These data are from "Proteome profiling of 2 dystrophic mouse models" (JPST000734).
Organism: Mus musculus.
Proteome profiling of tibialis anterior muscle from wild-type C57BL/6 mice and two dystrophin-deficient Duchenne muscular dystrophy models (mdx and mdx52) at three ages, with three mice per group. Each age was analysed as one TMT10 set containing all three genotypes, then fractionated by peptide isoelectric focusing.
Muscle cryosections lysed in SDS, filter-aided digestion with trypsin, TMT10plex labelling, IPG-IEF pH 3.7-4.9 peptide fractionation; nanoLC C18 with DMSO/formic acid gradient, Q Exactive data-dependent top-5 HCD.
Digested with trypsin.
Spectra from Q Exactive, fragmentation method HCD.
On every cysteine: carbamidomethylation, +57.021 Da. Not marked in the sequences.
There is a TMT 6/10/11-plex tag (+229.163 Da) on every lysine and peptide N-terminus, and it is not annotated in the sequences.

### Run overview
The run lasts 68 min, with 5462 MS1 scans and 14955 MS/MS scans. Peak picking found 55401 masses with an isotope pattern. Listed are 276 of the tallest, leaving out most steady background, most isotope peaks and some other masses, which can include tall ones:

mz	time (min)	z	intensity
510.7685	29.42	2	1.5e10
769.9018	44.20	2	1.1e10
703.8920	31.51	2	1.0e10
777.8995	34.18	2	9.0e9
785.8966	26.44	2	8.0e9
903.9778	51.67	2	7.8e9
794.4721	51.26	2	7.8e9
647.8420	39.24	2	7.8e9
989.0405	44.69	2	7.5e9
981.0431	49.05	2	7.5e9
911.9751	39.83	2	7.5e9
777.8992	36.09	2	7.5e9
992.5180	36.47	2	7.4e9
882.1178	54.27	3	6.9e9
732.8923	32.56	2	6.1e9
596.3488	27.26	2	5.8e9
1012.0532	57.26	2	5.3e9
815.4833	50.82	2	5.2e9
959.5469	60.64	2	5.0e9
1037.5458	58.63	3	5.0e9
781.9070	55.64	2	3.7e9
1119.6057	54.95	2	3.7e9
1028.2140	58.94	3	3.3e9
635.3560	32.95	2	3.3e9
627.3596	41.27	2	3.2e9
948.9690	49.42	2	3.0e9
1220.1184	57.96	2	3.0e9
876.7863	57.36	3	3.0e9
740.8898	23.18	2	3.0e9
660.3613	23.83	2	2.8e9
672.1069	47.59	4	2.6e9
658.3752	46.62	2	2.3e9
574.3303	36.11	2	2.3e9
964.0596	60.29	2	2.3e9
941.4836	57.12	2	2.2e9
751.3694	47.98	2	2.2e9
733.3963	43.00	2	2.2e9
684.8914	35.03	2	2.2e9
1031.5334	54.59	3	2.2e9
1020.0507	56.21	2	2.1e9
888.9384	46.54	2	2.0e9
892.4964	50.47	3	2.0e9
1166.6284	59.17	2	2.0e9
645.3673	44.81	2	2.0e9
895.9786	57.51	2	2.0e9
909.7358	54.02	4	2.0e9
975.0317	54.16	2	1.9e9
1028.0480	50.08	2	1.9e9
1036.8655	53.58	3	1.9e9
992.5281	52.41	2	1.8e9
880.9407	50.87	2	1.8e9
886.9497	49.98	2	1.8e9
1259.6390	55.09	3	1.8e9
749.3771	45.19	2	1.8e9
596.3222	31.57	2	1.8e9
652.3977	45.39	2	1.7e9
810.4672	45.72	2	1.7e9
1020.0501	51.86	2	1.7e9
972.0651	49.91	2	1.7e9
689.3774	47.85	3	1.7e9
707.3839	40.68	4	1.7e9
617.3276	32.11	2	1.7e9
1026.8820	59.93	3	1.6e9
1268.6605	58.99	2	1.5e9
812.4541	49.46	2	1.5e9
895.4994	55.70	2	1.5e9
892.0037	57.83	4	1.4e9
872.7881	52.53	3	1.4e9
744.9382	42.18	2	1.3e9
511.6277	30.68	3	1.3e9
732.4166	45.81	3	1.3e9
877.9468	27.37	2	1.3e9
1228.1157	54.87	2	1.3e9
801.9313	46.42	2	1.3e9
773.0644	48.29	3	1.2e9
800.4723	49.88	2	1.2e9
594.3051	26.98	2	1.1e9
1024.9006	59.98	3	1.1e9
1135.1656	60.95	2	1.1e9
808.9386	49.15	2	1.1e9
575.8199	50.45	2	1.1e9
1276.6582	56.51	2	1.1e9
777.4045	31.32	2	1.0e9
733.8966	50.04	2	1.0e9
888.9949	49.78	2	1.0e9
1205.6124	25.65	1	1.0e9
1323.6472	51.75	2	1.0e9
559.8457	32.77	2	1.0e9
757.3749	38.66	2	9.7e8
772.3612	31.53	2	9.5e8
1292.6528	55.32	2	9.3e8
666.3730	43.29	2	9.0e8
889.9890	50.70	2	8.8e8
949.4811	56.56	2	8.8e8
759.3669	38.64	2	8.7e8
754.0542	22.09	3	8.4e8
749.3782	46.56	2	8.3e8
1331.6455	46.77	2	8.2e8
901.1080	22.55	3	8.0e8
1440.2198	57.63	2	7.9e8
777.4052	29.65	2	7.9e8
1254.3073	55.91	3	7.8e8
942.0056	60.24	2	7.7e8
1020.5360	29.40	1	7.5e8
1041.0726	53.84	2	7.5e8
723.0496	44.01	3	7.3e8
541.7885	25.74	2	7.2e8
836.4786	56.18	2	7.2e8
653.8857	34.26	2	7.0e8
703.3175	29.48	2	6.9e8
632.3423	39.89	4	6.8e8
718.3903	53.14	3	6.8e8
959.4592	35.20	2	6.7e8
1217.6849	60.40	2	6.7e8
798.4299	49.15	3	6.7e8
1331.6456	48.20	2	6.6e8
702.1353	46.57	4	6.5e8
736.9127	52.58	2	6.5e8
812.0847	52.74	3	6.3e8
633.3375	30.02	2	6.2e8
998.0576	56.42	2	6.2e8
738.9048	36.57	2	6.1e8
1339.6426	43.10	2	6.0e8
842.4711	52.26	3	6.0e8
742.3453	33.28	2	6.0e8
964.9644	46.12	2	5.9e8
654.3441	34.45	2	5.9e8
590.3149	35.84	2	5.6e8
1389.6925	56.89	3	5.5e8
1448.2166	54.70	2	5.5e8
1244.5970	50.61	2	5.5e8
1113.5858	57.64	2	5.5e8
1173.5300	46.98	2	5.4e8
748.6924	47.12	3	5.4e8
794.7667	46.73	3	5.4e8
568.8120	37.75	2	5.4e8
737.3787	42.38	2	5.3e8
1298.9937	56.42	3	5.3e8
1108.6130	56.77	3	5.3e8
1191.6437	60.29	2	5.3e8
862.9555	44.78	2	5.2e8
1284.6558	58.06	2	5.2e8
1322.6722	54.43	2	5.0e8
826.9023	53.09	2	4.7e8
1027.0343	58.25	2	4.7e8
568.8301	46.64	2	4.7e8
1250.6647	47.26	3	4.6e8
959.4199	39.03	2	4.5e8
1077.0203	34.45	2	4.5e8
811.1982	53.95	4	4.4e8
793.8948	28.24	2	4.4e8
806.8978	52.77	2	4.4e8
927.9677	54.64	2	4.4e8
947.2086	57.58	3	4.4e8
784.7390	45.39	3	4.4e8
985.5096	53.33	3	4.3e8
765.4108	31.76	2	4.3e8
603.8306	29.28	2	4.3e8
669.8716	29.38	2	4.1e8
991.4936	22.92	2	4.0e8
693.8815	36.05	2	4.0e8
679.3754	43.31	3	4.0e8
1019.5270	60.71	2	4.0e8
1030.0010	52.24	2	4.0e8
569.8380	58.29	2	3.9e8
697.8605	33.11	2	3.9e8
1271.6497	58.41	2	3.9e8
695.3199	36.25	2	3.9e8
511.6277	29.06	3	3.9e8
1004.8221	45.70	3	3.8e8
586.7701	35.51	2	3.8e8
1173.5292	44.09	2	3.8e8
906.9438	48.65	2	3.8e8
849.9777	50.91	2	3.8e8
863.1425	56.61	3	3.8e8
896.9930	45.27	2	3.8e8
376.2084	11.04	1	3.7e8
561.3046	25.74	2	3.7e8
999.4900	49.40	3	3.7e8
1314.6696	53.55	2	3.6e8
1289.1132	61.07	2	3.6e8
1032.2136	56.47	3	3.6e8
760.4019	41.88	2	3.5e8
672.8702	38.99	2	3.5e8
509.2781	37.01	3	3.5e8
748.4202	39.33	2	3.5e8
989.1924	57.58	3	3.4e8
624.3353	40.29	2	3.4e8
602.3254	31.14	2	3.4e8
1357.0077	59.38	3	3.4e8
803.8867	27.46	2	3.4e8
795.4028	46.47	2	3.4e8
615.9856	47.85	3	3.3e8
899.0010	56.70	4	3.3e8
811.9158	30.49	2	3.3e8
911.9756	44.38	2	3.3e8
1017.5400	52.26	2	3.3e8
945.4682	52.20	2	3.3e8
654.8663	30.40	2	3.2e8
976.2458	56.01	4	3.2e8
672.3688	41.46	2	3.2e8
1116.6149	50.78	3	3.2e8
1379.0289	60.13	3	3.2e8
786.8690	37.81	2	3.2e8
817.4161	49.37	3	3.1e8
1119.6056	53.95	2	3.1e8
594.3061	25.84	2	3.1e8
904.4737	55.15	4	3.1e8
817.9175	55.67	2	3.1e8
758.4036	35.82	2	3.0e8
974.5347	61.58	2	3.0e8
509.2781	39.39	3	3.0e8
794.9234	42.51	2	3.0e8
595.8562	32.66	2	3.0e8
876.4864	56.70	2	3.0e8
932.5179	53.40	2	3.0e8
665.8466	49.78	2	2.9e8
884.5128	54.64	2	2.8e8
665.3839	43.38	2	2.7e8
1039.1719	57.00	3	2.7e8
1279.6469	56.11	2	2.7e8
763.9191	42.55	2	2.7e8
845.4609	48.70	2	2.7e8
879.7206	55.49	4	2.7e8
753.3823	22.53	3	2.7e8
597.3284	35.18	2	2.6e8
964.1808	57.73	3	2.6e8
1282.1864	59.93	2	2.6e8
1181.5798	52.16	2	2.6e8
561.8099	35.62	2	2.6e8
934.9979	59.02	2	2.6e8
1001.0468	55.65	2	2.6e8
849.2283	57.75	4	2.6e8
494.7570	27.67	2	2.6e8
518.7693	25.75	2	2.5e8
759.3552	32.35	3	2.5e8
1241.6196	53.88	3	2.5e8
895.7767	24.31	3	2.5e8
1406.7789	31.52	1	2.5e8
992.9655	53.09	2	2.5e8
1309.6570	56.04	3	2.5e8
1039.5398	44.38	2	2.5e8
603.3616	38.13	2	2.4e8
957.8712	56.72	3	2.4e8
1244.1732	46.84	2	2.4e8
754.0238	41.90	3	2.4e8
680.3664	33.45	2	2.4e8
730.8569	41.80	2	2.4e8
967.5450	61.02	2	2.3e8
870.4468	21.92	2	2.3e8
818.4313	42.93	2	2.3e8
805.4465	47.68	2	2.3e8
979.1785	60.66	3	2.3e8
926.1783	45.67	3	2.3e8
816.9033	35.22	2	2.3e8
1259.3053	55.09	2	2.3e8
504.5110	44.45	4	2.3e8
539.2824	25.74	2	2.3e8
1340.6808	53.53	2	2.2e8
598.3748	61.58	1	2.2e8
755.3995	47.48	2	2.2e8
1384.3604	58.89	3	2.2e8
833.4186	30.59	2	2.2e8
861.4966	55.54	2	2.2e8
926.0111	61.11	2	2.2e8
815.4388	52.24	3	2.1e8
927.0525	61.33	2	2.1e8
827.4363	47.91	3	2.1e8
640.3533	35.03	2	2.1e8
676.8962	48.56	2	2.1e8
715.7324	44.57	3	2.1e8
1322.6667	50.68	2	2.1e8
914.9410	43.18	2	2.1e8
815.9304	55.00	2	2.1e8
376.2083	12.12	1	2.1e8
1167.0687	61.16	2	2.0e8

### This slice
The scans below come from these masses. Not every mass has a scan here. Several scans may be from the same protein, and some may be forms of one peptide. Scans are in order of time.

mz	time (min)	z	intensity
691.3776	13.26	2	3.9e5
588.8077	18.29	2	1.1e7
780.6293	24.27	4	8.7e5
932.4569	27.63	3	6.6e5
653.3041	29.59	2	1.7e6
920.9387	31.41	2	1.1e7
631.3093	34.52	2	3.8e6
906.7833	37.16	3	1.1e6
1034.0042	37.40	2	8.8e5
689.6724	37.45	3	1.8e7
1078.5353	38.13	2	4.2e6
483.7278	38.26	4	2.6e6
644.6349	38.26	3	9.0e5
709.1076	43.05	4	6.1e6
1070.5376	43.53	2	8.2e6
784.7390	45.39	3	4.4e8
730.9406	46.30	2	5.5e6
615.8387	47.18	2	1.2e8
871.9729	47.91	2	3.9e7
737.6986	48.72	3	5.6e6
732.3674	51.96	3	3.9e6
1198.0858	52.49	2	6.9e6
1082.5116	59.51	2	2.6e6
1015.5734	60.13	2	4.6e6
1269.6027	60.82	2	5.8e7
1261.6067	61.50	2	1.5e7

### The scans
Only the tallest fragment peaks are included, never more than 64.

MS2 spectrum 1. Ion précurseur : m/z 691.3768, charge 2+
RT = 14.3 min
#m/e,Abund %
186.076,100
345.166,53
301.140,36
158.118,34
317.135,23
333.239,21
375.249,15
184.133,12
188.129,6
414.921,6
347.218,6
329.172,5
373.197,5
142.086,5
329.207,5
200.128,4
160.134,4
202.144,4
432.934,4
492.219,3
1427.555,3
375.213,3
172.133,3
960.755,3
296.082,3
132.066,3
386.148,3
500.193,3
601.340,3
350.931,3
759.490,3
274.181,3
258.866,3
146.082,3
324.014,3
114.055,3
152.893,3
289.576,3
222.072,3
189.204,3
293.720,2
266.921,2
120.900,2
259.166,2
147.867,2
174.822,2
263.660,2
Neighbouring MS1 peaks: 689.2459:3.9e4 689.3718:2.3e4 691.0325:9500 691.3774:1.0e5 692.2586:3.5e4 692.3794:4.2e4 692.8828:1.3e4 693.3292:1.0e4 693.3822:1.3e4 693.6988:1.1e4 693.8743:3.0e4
Best hit: not identified

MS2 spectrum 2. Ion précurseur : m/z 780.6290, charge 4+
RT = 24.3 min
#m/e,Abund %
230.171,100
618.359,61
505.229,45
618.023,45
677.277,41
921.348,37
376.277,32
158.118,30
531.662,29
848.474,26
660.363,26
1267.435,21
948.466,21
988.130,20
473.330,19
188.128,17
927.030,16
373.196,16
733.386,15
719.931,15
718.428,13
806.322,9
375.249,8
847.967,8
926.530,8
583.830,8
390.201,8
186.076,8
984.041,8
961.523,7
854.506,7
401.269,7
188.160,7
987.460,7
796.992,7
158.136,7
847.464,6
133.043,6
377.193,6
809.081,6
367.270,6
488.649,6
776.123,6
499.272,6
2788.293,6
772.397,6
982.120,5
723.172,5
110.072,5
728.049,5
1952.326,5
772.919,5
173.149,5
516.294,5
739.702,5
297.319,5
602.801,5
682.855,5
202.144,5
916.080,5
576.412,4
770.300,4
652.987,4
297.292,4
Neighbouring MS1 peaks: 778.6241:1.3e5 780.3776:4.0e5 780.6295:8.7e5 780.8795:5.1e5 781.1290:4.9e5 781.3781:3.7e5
Best hit: CDGDEDCADGSDEKNCVKK with an M+1 precursor - 0.99
Peak annotations:
133.043 → immonium C(cam)
230.171 → tag ion
367.270 → y2 2+
376.277 → y1
390.201 → b1
488.649 → y6 3+
505.229 → b2
531.662 → y7 3+
618.023 → y10 3+
618.359 → y10 3+ isotope
677.277 → b4
733.386 → y13 3+
776.123 → p-NH3 4+
796.992 → y7 2+
806.322 → b5
854.506 → y8 2+
921.348 → b6
926.530 → y10 2+
927.030 → y10 2+ isotope
984.041 → y11 2+
1267.435 → b9

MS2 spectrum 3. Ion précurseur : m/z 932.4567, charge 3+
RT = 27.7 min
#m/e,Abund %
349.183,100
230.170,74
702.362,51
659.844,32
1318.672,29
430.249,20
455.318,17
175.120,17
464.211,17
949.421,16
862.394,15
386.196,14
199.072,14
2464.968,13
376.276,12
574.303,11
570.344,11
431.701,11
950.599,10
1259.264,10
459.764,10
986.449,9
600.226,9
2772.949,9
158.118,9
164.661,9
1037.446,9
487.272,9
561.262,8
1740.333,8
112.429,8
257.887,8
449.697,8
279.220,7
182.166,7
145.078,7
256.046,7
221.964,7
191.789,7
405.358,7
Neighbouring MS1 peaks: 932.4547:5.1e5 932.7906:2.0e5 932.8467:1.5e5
Best hit: AEGSQCSSENVVPSTDKPN(deam)SSR - 0.99
Peak annotations:
175.120 → y1
230.170 → tag ion
349.183 → y3
430.249 → b2
455.318 → internal KP
459.764 → y6 2+
464.211 → y4
487.272 → b3
561.262 → y5
570.344 → internal DKP
574.303 → b4
659.844 → y10 2+
702.362 → b5
862.394 → b6
949.421 → b7
1318.672 → y10

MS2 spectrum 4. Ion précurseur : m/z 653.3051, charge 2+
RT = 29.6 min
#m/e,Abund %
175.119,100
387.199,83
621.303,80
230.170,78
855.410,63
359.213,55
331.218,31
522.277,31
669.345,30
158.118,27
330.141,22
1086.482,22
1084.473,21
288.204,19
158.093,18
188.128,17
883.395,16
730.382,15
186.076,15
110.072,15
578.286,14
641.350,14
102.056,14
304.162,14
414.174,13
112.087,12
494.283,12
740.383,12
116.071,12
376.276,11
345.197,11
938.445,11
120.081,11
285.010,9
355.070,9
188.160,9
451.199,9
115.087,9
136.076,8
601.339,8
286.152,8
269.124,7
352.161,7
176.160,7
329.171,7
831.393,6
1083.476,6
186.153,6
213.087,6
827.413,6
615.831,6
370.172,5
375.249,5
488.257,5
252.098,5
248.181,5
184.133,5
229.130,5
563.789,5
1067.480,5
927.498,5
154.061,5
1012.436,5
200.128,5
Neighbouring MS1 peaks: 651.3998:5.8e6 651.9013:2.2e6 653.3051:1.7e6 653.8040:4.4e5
Best hit: EYFADM(ox)ER - 0.99
Peak annotations:
102.056 → immonium E
112.087 → immonium R-NH3
120.081 → immonium F
136.076 → immonium Y
158.093 → y1-NH3
175.119 → y1
230.170 → tag ion
286.152 → y2-H2O
304.162 → y2
331.218 → a1
359.213 → b1
387.199 → y3-CH4SO
451.199 → y3
494.283 → a2
522.277 → b2
621.303 → p-CH4SO 2+
641.350 → a3
669.345 → b3
740.383 → b4
827.413 → a5
855.410 → b5
883.395 → y7-CH4SO
938.445 → b6-CH4SO

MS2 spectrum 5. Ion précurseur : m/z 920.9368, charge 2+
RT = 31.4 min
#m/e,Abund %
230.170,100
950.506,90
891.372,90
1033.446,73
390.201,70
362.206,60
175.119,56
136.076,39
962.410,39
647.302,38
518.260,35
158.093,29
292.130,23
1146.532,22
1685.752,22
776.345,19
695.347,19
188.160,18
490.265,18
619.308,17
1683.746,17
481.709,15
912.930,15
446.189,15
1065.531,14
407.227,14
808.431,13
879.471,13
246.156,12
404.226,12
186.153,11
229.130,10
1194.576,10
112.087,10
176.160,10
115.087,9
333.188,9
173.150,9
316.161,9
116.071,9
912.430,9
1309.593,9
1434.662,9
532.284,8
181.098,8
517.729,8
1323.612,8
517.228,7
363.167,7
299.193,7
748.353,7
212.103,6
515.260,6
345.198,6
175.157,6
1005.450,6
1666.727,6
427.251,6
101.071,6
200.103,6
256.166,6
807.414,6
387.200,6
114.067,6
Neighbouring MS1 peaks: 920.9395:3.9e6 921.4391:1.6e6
Best hit: CQEEDAAIYQASAR - 0.99
Peak annotations:
101.071 → immonium Q
112.087 → immonium R-NH3
136.076 → immonium Y
158.093 → y1-NH3
175.119 → y1
200.103 → internal QA
229.130 → y2-NH3
230.170 → tag ion
246.156 → y2
256.166 → internal AAI
292.130 → internal YQ
316.161 → y3-NH3
333.188 → y3
362.206 → a1
363.167 → internal YQA
387.200 → y4-NH3
390.201 → b1
404.226 → y4
490.265 → a2
515.260 → y5-NH3
518.260 → b2
532.284 → y5
619.308 → a3
647.302 → b3
695.347 → y6
748.353 → a4
776.345 → b4
808.431 → y7
879.471 → y8
891.372 → b5
912.430 → p-NH3 2+
912.930 → p-NH3 2+ isotope
950.506 → y9
962.410 → b6
1005.450 → a7
1033.446 → b7
1065.531 → y10
1146.532 → b8
1194.576 → y11
1309.593 → b9
1323.612 → y12
1434.662 → y13-NH3

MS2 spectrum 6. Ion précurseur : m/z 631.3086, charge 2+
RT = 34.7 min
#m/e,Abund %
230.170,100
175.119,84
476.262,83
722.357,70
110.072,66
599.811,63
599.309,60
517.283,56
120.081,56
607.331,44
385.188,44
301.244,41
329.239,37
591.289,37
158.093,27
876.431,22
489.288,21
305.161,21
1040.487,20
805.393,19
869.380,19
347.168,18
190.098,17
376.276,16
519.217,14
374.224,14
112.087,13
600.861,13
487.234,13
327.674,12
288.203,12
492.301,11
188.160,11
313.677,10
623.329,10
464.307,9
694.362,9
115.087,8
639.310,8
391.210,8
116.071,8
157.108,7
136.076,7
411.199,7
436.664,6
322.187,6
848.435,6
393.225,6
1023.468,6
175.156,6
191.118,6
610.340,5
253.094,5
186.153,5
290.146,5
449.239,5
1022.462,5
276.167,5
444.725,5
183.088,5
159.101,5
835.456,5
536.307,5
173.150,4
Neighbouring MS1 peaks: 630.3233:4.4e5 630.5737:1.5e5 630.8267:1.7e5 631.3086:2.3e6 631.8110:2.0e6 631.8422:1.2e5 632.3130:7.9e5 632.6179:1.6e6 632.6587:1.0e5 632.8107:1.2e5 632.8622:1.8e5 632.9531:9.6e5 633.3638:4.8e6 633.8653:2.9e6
Best hit: VYDDM(ox)AFR - 0.99
Peak annotations:
112.087 → immonium R-NH3
120.081 → immonium F
136.076 → immonium Y
157.108 → y1-H2O
158.093 → y1-NH3
175.119 → y1
230.170 → tag ion
301.244 → a1
305.161 → y2-NH3
322.187 → y2
329.239 → b1
393.225 → y3
464.307 → a2
476.262 → y4-CH4SO
492.301 → b2
591.289 → y5-CH4SO
599.309 → p-CH4SO 2+
599.811 → p-CH4SO 2+ isotope
607.331 → b3
694.362 → a4
722.357 → b4
805.393 → b5-CH4SO
869.380 → y7-CH4SO
876.431 → b6-CH4SO

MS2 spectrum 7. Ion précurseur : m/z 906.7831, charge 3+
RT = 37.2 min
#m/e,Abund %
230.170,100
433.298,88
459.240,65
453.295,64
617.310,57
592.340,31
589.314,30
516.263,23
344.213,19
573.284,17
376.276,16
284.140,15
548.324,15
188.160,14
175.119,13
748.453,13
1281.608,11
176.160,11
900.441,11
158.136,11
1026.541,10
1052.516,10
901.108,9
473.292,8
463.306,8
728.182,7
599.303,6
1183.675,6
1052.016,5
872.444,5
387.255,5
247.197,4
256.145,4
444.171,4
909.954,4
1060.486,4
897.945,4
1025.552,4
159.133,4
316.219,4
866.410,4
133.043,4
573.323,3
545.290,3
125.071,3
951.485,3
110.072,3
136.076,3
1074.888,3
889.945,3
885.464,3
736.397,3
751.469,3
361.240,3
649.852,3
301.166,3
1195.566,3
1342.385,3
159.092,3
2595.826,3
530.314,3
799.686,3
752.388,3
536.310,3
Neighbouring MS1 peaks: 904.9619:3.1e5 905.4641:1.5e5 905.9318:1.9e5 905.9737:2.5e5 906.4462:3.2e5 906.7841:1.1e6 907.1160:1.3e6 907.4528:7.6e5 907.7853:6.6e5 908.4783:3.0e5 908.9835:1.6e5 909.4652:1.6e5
Best hit: NDGTPWCSTTADYDKDGK - 0.99
Peak annotations:
133.043 → immonium C(cam)
136.076 → immonium Y
159.092 → immonium W
230.170 → tag ion
256.145 → internal PW-CO
284.140 → internal PW
316.219 → a1
344.213 → b1
376.276 → y1
433.298 → y2
444.171 → internal PWC
453.295 → y4 2+
459.240 → b2
473.292 → internal DK
516.263 → b3
530.314 → y3-H2O
548.324 → y3
589.314 → a4
592.340 → y6 2+
599.303 → b4-H2O
617.310 → b4
649.852 → y7 2+
872.444 → a6
900.441 → b6
901.108 → p-NH3 3+
909.954 → y12 2+
1183.675 → y6

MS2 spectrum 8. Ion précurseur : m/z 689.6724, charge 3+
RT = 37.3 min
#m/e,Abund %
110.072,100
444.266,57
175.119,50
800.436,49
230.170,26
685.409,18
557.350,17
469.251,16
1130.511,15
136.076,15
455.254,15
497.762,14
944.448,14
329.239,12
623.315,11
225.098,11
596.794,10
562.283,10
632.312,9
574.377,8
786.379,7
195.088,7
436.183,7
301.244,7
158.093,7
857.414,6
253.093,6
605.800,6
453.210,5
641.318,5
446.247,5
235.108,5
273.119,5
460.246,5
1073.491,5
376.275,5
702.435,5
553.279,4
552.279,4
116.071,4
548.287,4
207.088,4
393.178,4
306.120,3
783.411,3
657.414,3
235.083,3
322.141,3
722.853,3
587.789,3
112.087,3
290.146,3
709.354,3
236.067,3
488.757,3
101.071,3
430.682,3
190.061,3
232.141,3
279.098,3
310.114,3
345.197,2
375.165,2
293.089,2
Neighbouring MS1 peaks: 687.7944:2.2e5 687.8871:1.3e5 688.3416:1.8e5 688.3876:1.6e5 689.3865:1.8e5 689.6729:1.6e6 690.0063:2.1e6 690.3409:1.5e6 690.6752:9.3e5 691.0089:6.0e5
Best hit: VDLQDHGESAYAVYDR - 0.99
Peak annotations:
101.071 → immonium Q
110.072 → immonium H
112.087 → immonium R-NH3
136.076 → immonium Y
158.093 → y1-NH3
175.119 → y1
195.088 → internal HG
225.098 → internal DH-CO
230.170 → tag ion
235.108 → internal AY
253.093 → internal DH
273.119 → y2-NH3
279.098 → internal YD
290.146 → y2
301.244 → a1
310.114 → internal DHG
322.141 → internal SAY
329.239 → b1
393.178 → internal SAYA
436.183 → y3-NH3
444.266 → b2
453.210 → y3
460.246 → b6-H2O 2+
469.251 → b6 2+
488.757 → b7-H2O 2+
497.762 → b7 2+
552.279 → y4
553.279 → b8-H2O 2+
557.350 → b3
562.283 → b8 2+
596.794 → b9-H2O 2+
605.800 → b9 2+
623.315 → y5
632.312 → b10-H2O 2+
641.318 → b10 2+
657.414 → a4
685.409 → b4
722.853 → b11 2+
783.411 → b5-NH3
786.379 → y6
800.436 → b5
857.414 → y7
944.448 → y8
1073.491 → y9
1130.511 → y10

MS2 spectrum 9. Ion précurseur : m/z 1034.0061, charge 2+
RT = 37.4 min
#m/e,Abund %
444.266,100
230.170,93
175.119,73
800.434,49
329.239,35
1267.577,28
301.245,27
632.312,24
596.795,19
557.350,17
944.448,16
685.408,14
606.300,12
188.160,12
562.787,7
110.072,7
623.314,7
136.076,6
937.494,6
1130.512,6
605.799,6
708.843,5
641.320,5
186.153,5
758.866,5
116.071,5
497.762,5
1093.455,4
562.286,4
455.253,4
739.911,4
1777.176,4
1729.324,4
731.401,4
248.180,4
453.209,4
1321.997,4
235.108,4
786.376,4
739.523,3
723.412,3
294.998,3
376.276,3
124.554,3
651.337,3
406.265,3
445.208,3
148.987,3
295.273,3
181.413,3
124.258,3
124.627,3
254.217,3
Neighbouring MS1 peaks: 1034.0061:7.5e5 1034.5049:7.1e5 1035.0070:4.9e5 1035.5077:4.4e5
Same neutral mass as scan 8, in a different charge state and at about the same time. Shared peaks include that scan's b9 2+, b10 2+, y1, y3, y5, y6, y8 and y10.
Best hit: VDLQDHGESAYAVYDR - 0.99
Peak annotations:
110.072 → immonium H
136.076 → immonium Y
175.119 → y1
230.170 → tag ion
235.108 → internal AY
301.245 → a1
329.239 → b1
444.266 → b2
453.209 → y3
557.350 → b3
562.286 → b8 2+
596.795 → b9-H2O 2+
605.799 → b9 2+
623.314 → y5
632.312 → b10-H2O 2+
641.320 → b10 2+
685.408 → b4
786.376 → y6
800.434 → b5
937.494 → b6
944.448 → y8
1130.512 → y10
1267.577 → y11

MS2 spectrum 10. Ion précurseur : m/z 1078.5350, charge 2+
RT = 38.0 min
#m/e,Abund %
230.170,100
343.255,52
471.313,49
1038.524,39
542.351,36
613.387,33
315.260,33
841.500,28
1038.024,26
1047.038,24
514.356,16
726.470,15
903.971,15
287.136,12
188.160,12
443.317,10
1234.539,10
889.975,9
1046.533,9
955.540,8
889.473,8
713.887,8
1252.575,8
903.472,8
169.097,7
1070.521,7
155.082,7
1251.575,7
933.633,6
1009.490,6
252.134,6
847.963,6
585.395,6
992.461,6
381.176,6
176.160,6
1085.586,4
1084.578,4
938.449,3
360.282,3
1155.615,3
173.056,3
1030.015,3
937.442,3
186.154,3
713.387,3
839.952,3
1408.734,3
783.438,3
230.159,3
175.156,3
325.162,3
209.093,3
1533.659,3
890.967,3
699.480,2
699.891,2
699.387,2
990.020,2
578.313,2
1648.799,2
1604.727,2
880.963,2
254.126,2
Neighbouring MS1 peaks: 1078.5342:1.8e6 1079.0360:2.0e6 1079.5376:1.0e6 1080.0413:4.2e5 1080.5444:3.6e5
Best hit: LQAALDNEAGGRPAM(ox)EPGN - 0.98
Peak annotations:
155.082 → internal PG
169.097 → internal PA
173.056 → y2-NH3
230.170 → tag ion
287.136 → y3
315.260 → a1
343.255 → b1
443.317 → a2
471.313 → b2
514.356 → a3
542.351 → b3
585.395 → a4
613.387 → b4
713.387 → b12 2+
726.470 → b5
841.500 → b6
955.540 → b7
1046.533 → p-CH4SO 2+
1084.578 → b8
1085.586 → b8 isotope
1155.615 → b9
1251.575 → y13-CH4SO
1252.575 → y13-CH4SO isotope
1408.734 → b12-NH3

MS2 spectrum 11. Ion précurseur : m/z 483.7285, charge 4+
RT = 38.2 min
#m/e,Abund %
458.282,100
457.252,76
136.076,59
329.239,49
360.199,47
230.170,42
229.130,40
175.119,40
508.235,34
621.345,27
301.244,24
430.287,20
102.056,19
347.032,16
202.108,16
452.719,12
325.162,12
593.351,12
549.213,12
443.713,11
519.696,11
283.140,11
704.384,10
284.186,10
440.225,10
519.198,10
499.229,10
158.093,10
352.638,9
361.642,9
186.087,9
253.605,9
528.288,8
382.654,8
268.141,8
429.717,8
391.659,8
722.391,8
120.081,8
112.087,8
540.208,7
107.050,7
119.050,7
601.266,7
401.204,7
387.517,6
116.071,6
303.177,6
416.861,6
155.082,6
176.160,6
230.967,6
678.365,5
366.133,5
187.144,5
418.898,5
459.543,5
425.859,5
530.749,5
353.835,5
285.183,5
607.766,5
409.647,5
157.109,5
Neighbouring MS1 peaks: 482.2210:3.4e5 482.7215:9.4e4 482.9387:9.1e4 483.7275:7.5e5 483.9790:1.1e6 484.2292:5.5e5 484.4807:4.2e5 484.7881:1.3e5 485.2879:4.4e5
Best hit: VEYTLGEESEAPGQR and a calcium ion in place of two protons (+37.947 Da), position not fixed by the fragments - 0.90
Peak annotations:
102.056 → immonium E
112.087 → immonium R-NH3
136.076 → immonium Y
155.082 → internal PG
157.109 → y1-H2O
158.093 → y1-NH3
175.119 → y1
186.087 → internal GQ
229.130 → y4 2+
230.170 → tag ion
283.140 → internal PGQ
301.244 → a1
303.177 → y2
329.239 → b1
360.199 → y3
382.654 → y7-H2O 2+
391.659 → y7 2+
401.204 → internal TLGE
430.287 → a2
440.225 → y4-NH3
457.252 → y4
458.282 → b2
528.288 → y5
540.208 → y10-H2O 2+
549.213 → y10 2+
593.351 → a3
621.345 → b3
704.384 → b4-H2O
722.391 → b4

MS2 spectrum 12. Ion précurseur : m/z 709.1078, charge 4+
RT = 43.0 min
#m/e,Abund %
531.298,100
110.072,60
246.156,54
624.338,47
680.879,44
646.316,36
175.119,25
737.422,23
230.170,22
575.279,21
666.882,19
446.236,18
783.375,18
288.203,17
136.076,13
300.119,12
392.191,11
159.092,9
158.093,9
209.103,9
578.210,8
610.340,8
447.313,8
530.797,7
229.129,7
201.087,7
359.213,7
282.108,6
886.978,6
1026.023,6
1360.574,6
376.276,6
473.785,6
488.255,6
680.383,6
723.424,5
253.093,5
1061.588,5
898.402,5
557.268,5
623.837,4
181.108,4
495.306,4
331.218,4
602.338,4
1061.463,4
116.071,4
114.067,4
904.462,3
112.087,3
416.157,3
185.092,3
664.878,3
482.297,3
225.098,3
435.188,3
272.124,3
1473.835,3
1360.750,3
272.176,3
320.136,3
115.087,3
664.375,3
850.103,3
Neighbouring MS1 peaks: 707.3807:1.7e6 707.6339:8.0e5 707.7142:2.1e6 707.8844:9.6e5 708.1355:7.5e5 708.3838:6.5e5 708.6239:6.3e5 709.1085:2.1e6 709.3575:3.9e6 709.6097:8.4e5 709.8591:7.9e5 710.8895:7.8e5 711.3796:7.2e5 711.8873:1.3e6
Best hit: EETKDWILPSDYDHAEAEAR - 0.99
Peak annotations:
110.072 → immonium H
112.087 → immonium R-NH3
136.076 → immonium Y
158.093 → y1-NH3
159.092 → immonium W
175.119 → y1
181.108 → internal HA-CO
185.092 → internal PS
201.087 → internal AE
209.103 → internal HA
225.098 → internal DH-CO
229.129 → y2-NH3
230.170 → tag ion
246.156 → y2
253.093 → internal DH
272.124 → internal AEA
282.108 → internal PSD-H2O
300.119 → internal PSD
331.218 → a1
359.213 → b1
392.191 → y7 2+
416.157 → internal YDH
446.236 → y4
473.785 → b4 2+
488.255 → b2
531.298 → b5 2+
557.268 → y5-H2O
575.279 → y5
578.210 → internal PSDYD
624.338 → b6 2+
646.316 → y6
680.879 → b7 2+
737.422 → b8 2+
783.375 → y7
886.978 → b11 2+
898.402 → y8
1026.023 → b13 2+
1061.463 → y9
1061.588 → b5
1360.574 → y12
1360.750 → b7
1473.835 → b8

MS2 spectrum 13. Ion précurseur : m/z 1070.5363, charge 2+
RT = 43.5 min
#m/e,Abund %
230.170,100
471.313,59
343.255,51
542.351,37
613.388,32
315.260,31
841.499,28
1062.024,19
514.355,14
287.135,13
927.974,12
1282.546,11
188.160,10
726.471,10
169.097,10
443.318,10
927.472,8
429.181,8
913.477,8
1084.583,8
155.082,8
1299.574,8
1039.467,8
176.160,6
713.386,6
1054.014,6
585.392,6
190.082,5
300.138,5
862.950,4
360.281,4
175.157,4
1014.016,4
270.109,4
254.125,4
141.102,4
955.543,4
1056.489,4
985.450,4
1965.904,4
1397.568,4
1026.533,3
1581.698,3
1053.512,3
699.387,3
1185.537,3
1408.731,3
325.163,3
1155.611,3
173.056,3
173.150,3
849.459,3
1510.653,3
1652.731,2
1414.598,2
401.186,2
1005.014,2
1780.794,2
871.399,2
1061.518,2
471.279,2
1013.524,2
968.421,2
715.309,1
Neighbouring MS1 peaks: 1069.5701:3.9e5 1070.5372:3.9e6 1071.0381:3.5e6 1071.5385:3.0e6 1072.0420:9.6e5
Against scan 10, this peptide measures about 16.00 Da lighter. Recurring here: scan 10's b4, b5, b6, b7, b8, b9, b12 2+ and y3.
Best hit: LQAALDNEAGGRPAMEPGN - 0.99
Peak annotations:
141.102 → internal PA-CO
155.082 → internal PG
169.097 → internal PA
173.056 → y2-NH3
190.082 → y2
230.170 → tag ion
270.109 → y3-NH3
287.135 → y3
300.138 → internal PAM
315.260 → a1
343.255 → b1
429.181 → internal PAME
443.318 → a2
471.313 → b2
514.355 → a3
542.351 → b3
585.392 → a4
613.388 → b4
713.386 → b12 2+
715.309 → y7
726.471 → b5
841.499 → b6
862.950 → b15 2+
927.472 → b16 2+
927.974 → b16 2+ isotope
955.543 → b7
968.421 → y10-NH3
985.450 → y10
1039.467 → y11-NH3
1056.489 → y11
1062.024 → p-NH3 2+
1084.583 → b8
1155.611 → b9
1185.537 → y12
1282.546 → y13-NH3
1299.574 → y13
1397.568 → y14-NH3
1408.731 → b12-NH3
1414.598 → y14
1510.653 → y15-NH3
1581.698 → y16-NH3
1652.731 → y17-NH3
1780.794 → y18-NH3

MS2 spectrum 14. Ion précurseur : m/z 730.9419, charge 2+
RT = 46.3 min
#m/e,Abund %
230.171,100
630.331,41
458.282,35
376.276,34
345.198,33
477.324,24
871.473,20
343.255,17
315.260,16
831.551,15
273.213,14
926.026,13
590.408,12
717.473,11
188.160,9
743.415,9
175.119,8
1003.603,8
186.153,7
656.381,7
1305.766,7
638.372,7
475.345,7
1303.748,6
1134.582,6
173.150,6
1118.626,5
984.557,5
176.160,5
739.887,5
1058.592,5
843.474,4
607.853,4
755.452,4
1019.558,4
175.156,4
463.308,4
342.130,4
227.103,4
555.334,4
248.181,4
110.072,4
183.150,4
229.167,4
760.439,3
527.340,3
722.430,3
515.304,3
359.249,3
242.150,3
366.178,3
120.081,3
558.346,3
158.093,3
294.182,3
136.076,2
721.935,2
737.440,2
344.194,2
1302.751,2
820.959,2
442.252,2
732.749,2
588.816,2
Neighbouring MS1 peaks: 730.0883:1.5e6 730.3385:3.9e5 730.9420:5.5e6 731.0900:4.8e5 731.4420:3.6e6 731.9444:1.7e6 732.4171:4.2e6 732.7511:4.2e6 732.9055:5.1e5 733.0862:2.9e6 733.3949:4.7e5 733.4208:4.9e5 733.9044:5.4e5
Best hit: IN(deam)GDLQITK - 0.99
Peak annotations:
230.171 → tag ion
242.150 → internal LQ
315.260 → a1
343.255 → b1
359.249 → y1-NH3
376.276 → y1
458.282 → b2
477.324 → y2
515.304 → b3
590.408 → y3
630.331 → b4
721.935 → p-H2O 2+
722.430 → p-NH3 2+
743.415 → b5
831.551 → y5
843.474 → a6
871.473 → b6
984.557 → b7
1003.603 → y7
1118.626 → y8

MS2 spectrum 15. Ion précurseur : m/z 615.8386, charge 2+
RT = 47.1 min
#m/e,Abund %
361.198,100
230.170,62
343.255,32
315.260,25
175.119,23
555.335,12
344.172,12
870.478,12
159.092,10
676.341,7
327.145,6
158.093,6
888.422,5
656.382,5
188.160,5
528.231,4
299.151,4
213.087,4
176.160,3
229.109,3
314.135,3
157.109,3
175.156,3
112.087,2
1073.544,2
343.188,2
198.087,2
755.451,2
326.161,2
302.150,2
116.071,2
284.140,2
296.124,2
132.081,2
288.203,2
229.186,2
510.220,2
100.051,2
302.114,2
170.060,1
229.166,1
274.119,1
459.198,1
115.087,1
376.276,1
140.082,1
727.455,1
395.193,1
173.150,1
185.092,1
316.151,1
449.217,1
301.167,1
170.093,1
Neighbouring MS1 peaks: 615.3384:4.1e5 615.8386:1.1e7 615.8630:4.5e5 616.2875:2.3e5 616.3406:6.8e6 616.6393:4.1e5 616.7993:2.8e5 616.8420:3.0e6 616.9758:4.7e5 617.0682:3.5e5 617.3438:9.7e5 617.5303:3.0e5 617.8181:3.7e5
Best hit: LPDTVDWR - 0.99
Peak annotations:
112.087 → immonium R-NH3
157.109 → y1-H2O
158.093 → y1-NH3
159.092 → immonium W
175.119 → y1
185.092 → internal PD-CO
213.087 → internal PD
230.170 → tag ion
274.119 → internal DW-CO
296.124 → internal PDT-H2O
302.114 → internal DW
314.135 → internal PDT
315.260 → a1
316.151 → internal DTV
343.188 → y2-H2O
343.255 → b1
344.172 → y2-NH3
361.198 → y2
459.198 → y3-NH3
528.231 → internal PDTVD
555.335 → b3
656.382 → b4
676.341 → y5
727.455 → a5
755.451 → b5
870.478 → b6
888.422 → y7

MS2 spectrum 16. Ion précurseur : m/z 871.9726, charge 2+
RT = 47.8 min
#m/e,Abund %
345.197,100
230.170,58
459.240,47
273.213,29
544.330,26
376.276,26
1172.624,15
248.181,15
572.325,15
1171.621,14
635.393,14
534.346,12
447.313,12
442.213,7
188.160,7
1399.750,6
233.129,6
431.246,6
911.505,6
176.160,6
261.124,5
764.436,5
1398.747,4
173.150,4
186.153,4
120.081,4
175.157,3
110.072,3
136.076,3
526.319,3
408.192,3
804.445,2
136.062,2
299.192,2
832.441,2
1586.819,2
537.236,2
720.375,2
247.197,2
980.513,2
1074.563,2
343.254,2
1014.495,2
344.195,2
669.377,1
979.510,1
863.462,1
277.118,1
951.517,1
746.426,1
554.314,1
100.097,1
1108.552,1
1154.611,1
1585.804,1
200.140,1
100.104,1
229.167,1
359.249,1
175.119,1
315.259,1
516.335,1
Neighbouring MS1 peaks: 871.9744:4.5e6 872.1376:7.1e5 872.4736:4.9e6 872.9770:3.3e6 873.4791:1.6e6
Best hit: N(deam)NIPYFETSAK - 0.99
Peak annotations:
120.081 → immonium F
136.076 → immonium Y
230.170 → tag ion
233.129 → internal PY-CO
261.124 → internal PY
277.118 → internal FE
345.197 → b1
359.249 → y1-NH3
376.276 → y1
408.192 → internal PYF
431.246 → a2
442.213 → b2-NH3
447.313 → y2
459.240 → b2
516.335 → y3-H2O
534.346 → y3
537.236 → internal PYFE
544.330 → a3
554.314 → b3-H2O
572.325 → b3
635.393 → y4
669.377 → b4
746.426 → y5-H2O
764.436 → y5
804.445 → a5
832.441 → b5
863.462 → p-NH3 2+
911.505 → y6
951.517 → a6
979.510 → b6
1074.563 → y7
1108.552 → b7
1171.621 → y8
1172.624 → y8 isotope
1398.747 → y10
1399.750 → y10 isotope

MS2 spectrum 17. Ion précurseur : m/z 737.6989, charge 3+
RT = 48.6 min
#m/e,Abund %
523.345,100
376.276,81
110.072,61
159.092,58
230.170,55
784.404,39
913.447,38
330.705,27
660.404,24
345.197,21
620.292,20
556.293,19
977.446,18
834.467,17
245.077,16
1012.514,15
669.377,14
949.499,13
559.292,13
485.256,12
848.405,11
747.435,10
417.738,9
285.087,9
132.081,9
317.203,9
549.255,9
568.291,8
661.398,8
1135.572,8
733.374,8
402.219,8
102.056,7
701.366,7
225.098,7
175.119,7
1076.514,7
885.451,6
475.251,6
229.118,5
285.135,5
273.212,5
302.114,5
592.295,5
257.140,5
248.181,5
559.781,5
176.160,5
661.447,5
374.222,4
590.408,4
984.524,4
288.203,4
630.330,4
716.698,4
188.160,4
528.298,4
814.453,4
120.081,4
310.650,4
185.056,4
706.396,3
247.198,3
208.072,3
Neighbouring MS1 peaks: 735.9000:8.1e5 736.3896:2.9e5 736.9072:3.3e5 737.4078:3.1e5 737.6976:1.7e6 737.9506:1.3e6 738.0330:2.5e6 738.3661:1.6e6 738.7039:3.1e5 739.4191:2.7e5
Best hit: DGM(ox)ALDEVWDSSHFK - 0.99
Peak annotations:
102.056 → immonium E
110.072 → immonium H
120.081 → immonium F
159.092 → immonium W
225.098 → internal SH
229.118 → internal LD
230.170 → tag ion
245.077 → internal DE
257.140 → internal HF-CO
285.135 → internal HF
302.114 → internal WD
317.203 → a1
330.705 → y3 2+
345.197 → b1
374.222 → y4 2+
376.276 → y1
402.219 → b2
417.738 → y5 2+
475.251 → y6 2+
485.256 → b3-CH4SO
523.345 → y2
549.255 → b3
556.293 → b4-CH4SO
559.781 → y7-NH3 2+
568.291 → y7 2+
592.295 → a4
620.292 → b4
660.404 → y3
669.377 → b5-CH4SO
733.374 → b5
747.435 → y4
784.404 → b6-CH4SO
834.467 → y5
848.405 → b6
913.447 → b7-CH4SO
949.499 → y6
977.446 → b7
1012.514 → b8-CH4SO
1076.514 → b8
1135.572 → y7

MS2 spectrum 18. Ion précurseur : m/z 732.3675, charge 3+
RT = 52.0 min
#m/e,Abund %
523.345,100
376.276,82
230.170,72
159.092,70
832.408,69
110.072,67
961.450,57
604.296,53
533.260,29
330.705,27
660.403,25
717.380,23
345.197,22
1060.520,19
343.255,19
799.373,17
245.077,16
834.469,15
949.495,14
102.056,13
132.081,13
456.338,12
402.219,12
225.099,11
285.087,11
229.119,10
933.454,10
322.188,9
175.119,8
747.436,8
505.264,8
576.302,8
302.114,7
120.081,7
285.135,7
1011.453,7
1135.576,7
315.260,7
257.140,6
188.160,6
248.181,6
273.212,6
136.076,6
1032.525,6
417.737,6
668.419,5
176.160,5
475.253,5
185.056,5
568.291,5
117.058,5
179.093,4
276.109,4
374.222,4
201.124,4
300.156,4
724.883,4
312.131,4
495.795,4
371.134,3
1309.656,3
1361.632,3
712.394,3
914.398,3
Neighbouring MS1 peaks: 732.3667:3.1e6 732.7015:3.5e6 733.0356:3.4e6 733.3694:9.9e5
Compared with scan 17, this peptide measures about 15.99 Da lighter. Recurring here: that scan's y4, y4 2+, y5, y5 2+, y6, y6 2+, y7 and y7 2+. Moved by the same mass: scan 17's b3 to 533.260, b4 to 604.296, b5 to 717.380, b6 to 832.408, b7 to 961.450.
Best hit: DGMALDEVWDSSHFK - 0.99
Peak annotations:
102.056 → immonium E
110.072 → immonium H
120.081 → immonium F
159.092 → immonium W
201.124 → internal LD-CO
225.099 → internal SH
229.119 → internal LD
230.170 → tag ion
245.077 → internal DE
257.140 → internal HF-CO
285.135 → internal HF
300.156 → internal ALD
302.114 → internal WD
312.131 → internal SSH
330.705 → y3 2+
345.197 → b1
374.222 → y4 2+
376.276 → y1
402.219 → b2
417.737 → y5 2+
475.253 → y6 2+
505.264 → a3
523.345 → y2
533.260 → b3
568.291 → y7 2+
576.302 → a4
604.296 → b4
660.403 → y3
717.380 → b5
747.436 → y4
832.408 → b6
834.469 → y5
933.454 → a7
949.495 → y6
961.450 → b7
1032.525 → a8
1060.520 → b8
1135.576 → y7
1361.632 → b10

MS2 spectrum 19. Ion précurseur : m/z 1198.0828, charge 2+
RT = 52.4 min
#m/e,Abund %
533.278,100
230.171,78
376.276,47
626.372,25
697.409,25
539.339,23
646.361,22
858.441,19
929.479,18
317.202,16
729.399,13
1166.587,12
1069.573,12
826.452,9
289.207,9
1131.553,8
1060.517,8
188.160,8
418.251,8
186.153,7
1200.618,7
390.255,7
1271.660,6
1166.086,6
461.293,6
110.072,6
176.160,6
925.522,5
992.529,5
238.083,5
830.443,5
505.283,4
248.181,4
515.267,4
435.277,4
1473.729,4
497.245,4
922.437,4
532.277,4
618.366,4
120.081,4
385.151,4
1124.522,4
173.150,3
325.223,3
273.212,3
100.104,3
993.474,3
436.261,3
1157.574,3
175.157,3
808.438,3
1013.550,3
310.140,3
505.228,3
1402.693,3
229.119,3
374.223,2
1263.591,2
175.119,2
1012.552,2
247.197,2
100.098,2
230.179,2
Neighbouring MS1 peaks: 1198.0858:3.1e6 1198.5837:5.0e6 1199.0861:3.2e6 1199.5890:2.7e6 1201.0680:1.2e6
Best hit: STDLM(ox)EAMAMGSVEASYK - 0.99
Peak annotations:
229.119 → internal DL
230.171 → tag ion
289.207 → a1
317.202 → b1
376.276 → y1
390.255 → a2
418.251 → b2
505.283 → a3
515.267 → b3-H2O
533.278 → b3
539.339 → y2
618.366 → a4
626.372 → y3
646.361 → b4
697.409 → y4
729.399 → b5-CH4SO
808.438 → y5-H2O
826.452 → y5
858.441 → b6-CH4SO
922.437 → b6
925.522 → y6
929.479 → b7-CH4SO
993.474 → b7
1012.552 → y7
1060.517 → b8-CH4SO
1069.573 → y8
1124.522 → b8
1131.553 → b9-CH4SO
1166.086 → p-CH4SO 2+
1166.587 → p-CH4SO 2+ isotope
1200.618 → y9
1271.660 → y10
1402.693 → y11
1473.729 → y12

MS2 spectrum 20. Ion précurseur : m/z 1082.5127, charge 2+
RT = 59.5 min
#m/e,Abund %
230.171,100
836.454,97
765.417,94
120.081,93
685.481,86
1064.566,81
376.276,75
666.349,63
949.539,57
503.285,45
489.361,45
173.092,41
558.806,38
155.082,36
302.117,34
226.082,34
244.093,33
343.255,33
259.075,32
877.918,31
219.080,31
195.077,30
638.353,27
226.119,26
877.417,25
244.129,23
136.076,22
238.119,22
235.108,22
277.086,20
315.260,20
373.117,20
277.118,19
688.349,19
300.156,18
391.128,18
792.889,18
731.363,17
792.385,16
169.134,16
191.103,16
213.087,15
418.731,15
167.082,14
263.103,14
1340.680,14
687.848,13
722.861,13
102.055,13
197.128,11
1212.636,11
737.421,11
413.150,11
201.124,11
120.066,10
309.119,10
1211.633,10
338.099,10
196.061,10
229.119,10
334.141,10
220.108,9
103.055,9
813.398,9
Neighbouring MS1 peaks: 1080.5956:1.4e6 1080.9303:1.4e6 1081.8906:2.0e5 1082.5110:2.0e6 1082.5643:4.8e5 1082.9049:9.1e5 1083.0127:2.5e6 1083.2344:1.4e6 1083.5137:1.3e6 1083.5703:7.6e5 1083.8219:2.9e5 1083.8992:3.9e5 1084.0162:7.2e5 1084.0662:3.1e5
Best hit: LCYVALDFEQEM(ox)ATAAS - 0.99
Peak annotations:
102.055 → immonium E
120.081 → immonium F
136.076 → immonium Y
226.119 → internal ATA-H2O
230.171 → tag ion
244.129 → internal ATA
300.156 → internal ALD
315.260 → a1
343.255 → b1
503.285 → b2
638.353 → a3
666.349 → b3
737.421 → a4
765.417 → b4
836.454 → b5
949.539 → b6
1064.566 → b7
1211.633 → b8
1212.636 → b8 isotope
1340.680 → b9

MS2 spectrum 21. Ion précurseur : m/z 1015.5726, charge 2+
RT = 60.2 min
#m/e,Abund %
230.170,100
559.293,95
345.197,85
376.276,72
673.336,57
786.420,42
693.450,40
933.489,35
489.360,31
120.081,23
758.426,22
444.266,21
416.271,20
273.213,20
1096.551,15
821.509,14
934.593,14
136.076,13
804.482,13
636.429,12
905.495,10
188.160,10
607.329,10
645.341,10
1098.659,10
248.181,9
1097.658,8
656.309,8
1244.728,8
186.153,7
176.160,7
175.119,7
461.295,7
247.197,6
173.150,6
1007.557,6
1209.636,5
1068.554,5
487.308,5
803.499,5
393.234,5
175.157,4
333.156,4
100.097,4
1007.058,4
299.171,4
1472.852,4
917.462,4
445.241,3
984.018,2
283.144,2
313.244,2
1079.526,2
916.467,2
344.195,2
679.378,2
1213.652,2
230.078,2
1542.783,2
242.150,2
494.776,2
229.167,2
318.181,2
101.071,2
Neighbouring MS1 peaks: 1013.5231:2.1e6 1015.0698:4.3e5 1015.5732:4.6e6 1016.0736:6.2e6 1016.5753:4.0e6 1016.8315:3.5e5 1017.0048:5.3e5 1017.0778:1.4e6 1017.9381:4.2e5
Best hit: DVDNLFYLQGFLK - 0.99
Peak annotations:
101.071 → immonium Q
120.081 → immonium F
136.076 → immonium Y
230.078 → internal DN
230.170 → tag ion
242.150 → internal LQ
299.171 → internal LQG
318.181 → internal GFL
333.156 → internal QGF
345.197 → b1
376.276 → y1
416.271 → a2
444.266 → b2
489.360 → y2
559.293 → b3
636.429 → y3
645.341 → a4
656.309 → b4-NH3
673.336 → b4
693.450 → y4
758.426 → a5
786.420 → b5
804.482 → y5-NH3
821.509 → y5
905.495 → a6
916.467 → b6-NH3
933.489 → b6
934.593 → y6
1007.058 → p-NH3 2+
1007.557 → p-NH3 2+ isotope
1068.554 → a7
1079.526 → b7-NH3
1096.551 → b7
1097.658 → y7
1098.659 → y7 isotope
1209.636 → b8
1244.728 → y8

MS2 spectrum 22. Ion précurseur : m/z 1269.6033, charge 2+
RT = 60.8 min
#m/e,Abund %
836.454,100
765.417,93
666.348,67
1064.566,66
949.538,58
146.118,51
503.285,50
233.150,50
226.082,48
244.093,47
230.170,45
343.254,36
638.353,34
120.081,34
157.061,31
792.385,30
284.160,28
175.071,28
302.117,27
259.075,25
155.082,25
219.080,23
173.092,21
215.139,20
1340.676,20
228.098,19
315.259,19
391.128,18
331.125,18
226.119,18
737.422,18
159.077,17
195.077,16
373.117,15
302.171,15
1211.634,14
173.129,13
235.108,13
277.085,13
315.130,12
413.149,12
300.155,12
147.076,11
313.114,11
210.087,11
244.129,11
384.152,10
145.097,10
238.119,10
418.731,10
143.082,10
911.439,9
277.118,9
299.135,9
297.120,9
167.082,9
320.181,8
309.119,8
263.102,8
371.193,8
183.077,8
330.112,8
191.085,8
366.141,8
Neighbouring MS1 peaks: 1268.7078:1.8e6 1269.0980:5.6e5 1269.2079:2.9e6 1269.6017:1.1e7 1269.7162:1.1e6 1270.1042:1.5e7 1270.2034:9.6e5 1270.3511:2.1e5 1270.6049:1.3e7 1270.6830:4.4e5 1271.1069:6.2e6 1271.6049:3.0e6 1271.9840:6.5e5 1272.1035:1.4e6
Relative to scan 20, this peptide measures about 374.18 Da heavier. Recurring here: scan 20's b2, b3, b4, b5, b6, b7, b8 and b9.
Best hit: LCYVALDFEQEM(ox)ATAASSSSL - 0.90
Peak annotations:
120.081 → immonium F
226.119 → internal ATA-H2O
230.170 → tag ion
244.129 → internal ATA
300.155 → internal ALD
315.259 → a1
343.254 → b1
503.285 → b2
638.353 → a3
666.348 → b3
737.422 → a4
765.417 → b4
836.454 → b5
949.538 → b6
1064.566 → b7
1211.634 → b8
1340.676 → b9

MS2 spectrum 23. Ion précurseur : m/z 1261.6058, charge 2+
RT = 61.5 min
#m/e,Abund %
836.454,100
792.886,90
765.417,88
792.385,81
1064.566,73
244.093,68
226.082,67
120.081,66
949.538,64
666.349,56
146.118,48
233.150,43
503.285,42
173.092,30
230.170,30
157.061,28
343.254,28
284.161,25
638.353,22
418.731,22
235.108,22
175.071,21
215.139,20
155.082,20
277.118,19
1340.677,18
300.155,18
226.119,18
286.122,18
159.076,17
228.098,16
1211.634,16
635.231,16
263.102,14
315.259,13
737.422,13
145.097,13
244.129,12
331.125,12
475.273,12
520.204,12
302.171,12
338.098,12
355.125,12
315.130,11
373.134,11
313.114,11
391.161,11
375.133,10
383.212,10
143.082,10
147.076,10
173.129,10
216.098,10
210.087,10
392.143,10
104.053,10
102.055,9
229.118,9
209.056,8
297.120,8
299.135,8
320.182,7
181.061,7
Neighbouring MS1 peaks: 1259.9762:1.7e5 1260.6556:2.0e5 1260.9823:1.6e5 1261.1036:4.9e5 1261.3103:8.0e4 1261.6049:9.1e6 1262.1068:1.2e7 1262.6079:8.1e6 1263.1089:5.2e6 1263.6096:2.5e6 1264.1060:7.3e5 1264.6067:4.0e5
Relative to scan 22, this peptide measures about 15.99 Da lighter. Recurring here: scan 22's b2, b3, b4, b5, b6, b7, b8 and b9.
Best hit: LCYVALDFEQEMATAASSSSL - 0.90
Peak annotations:
102.055 → immonium E
104.053 → immonium M
120.081 → immonium F
226.119 → internal ATA-H2O
230.170 → tag ion
244.129 → internal ATA
300.155 → internal ALD
315.259 → a1
343.254 → b1
392.143 → internal DFE
503.285 → b2
520.204 → internal DFEQ
638.353 → a3
666.349 → b3
737.422 → a4
765.417 → b4
836.454 → b5
949.538 → b6
1064.566 → b7
1211.634 → b8
1340.677 → b9

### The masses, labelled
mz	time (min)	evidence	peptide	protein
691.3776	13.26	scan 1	no label	-
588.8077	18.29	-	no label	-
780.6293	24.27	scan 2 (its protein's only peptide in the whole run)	CDGDEDCADGSDEKNCVKK with an M+1 precursor	Vldlr (rests on one peptide)
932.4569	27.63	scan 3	AEGSQCSSENVVPSTDKPN(deam)SSR	Alpk3
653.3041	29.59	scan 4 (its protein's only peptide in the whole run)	EYFADM(ox)ER	Top2b (rests on one peptide)
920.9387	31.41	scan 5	CQEEDAAIYQASAR	Alpk3
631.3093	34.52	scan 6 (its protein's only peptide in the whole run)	VYDDM(ox)AFR	Clptm1 (rests on one peptide)
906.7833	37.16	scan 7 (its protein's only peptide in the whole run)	NDGTPWCSTTADYDKDGK	Mmp9 (rests on one peptide)
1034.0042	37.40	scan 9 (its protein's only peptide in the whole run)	VDLQDHGESAYAVYDR	Tnc (rests on one peptide)
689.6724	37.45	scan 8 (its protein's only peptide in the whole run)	VDLQDHGESAYAVYDR	Tnc (rests on one peptide)
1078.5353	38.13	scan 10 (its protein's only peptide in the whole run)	LQAALDNEAGGRPAM(ox)EPGN	Hnrnpu (rests on one peptide)
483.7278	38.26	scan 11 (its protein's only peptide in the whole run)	VEYTLGEESEAPGQR with a calcium ion in place of two protons (+37.947 Da); the site is not settled	Eif4g1 (rests on one peptide)
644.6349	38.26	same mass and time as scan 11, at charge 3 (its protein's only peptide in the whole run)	VEYTLGEESEAPGQR with a calcium ion in place of two protons (+37.947 Da) (unlocalised)	Eif4g1 (rests on one peptide)
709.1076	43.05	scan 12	EETKDWILPSDYDHAEAEAR	Calu
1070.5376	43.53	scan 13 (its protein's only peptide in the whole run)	LQAALDNEAGGRPAMEPGN	Hnrnpu (rests on one peptide)
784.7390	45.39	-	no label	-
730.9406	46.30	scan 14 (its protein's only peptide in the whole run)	IN(deam)GDLQITK	Lgalsl (rests on one peptide)
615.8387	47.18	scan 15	LPDTVDWR	Ctss
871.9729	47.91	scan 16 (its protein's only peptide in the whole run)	N(deam)NIPYFETSAK	Rab7a (rests on one peptide)
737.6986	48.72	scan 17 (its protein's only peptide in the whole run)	DGM(ox)ALDEVWDSSHFK	Obsl1 (rests on one peptide)
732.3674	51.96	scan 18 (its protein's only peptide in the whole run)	DGMALDEVWDSSHFK	Obsl1 (rests on one peptide)
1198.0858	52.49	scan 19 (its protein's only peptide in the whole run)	STDLM(ox)EAMAMGSVEASYK	Pkm (rests on one peptide)
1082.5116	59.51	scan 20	LCYVALDFEQEM(ox)ATAAS	Actg1 (or a close relative)
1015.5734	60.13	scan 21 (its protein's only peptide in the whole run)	DVDNLFYLQGFLK	Dennd4b (rests on one peptide)
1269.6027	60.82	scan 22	LCYVALDFEQEM(ox)ATAASSSSL	Actg1 (or a close relative)
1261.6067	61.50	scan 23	LCYVALDFEQEMATAASSSSL	Actg1 (or a close relative)

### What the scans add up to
- Scans 3 and 5: 2 peptides of Alpha-protein kinase 3 (Alpk3, Q924C5). These scans cover residues 142-155 and 336-357 of its 1680 residues.
- Scans 20, 22 and 23: 2 peptides of Actin, cytoplasmic 2 (Actg1, P63260). These scans cover residues 216-236 of its 375 residues. Each could also come from a close relative.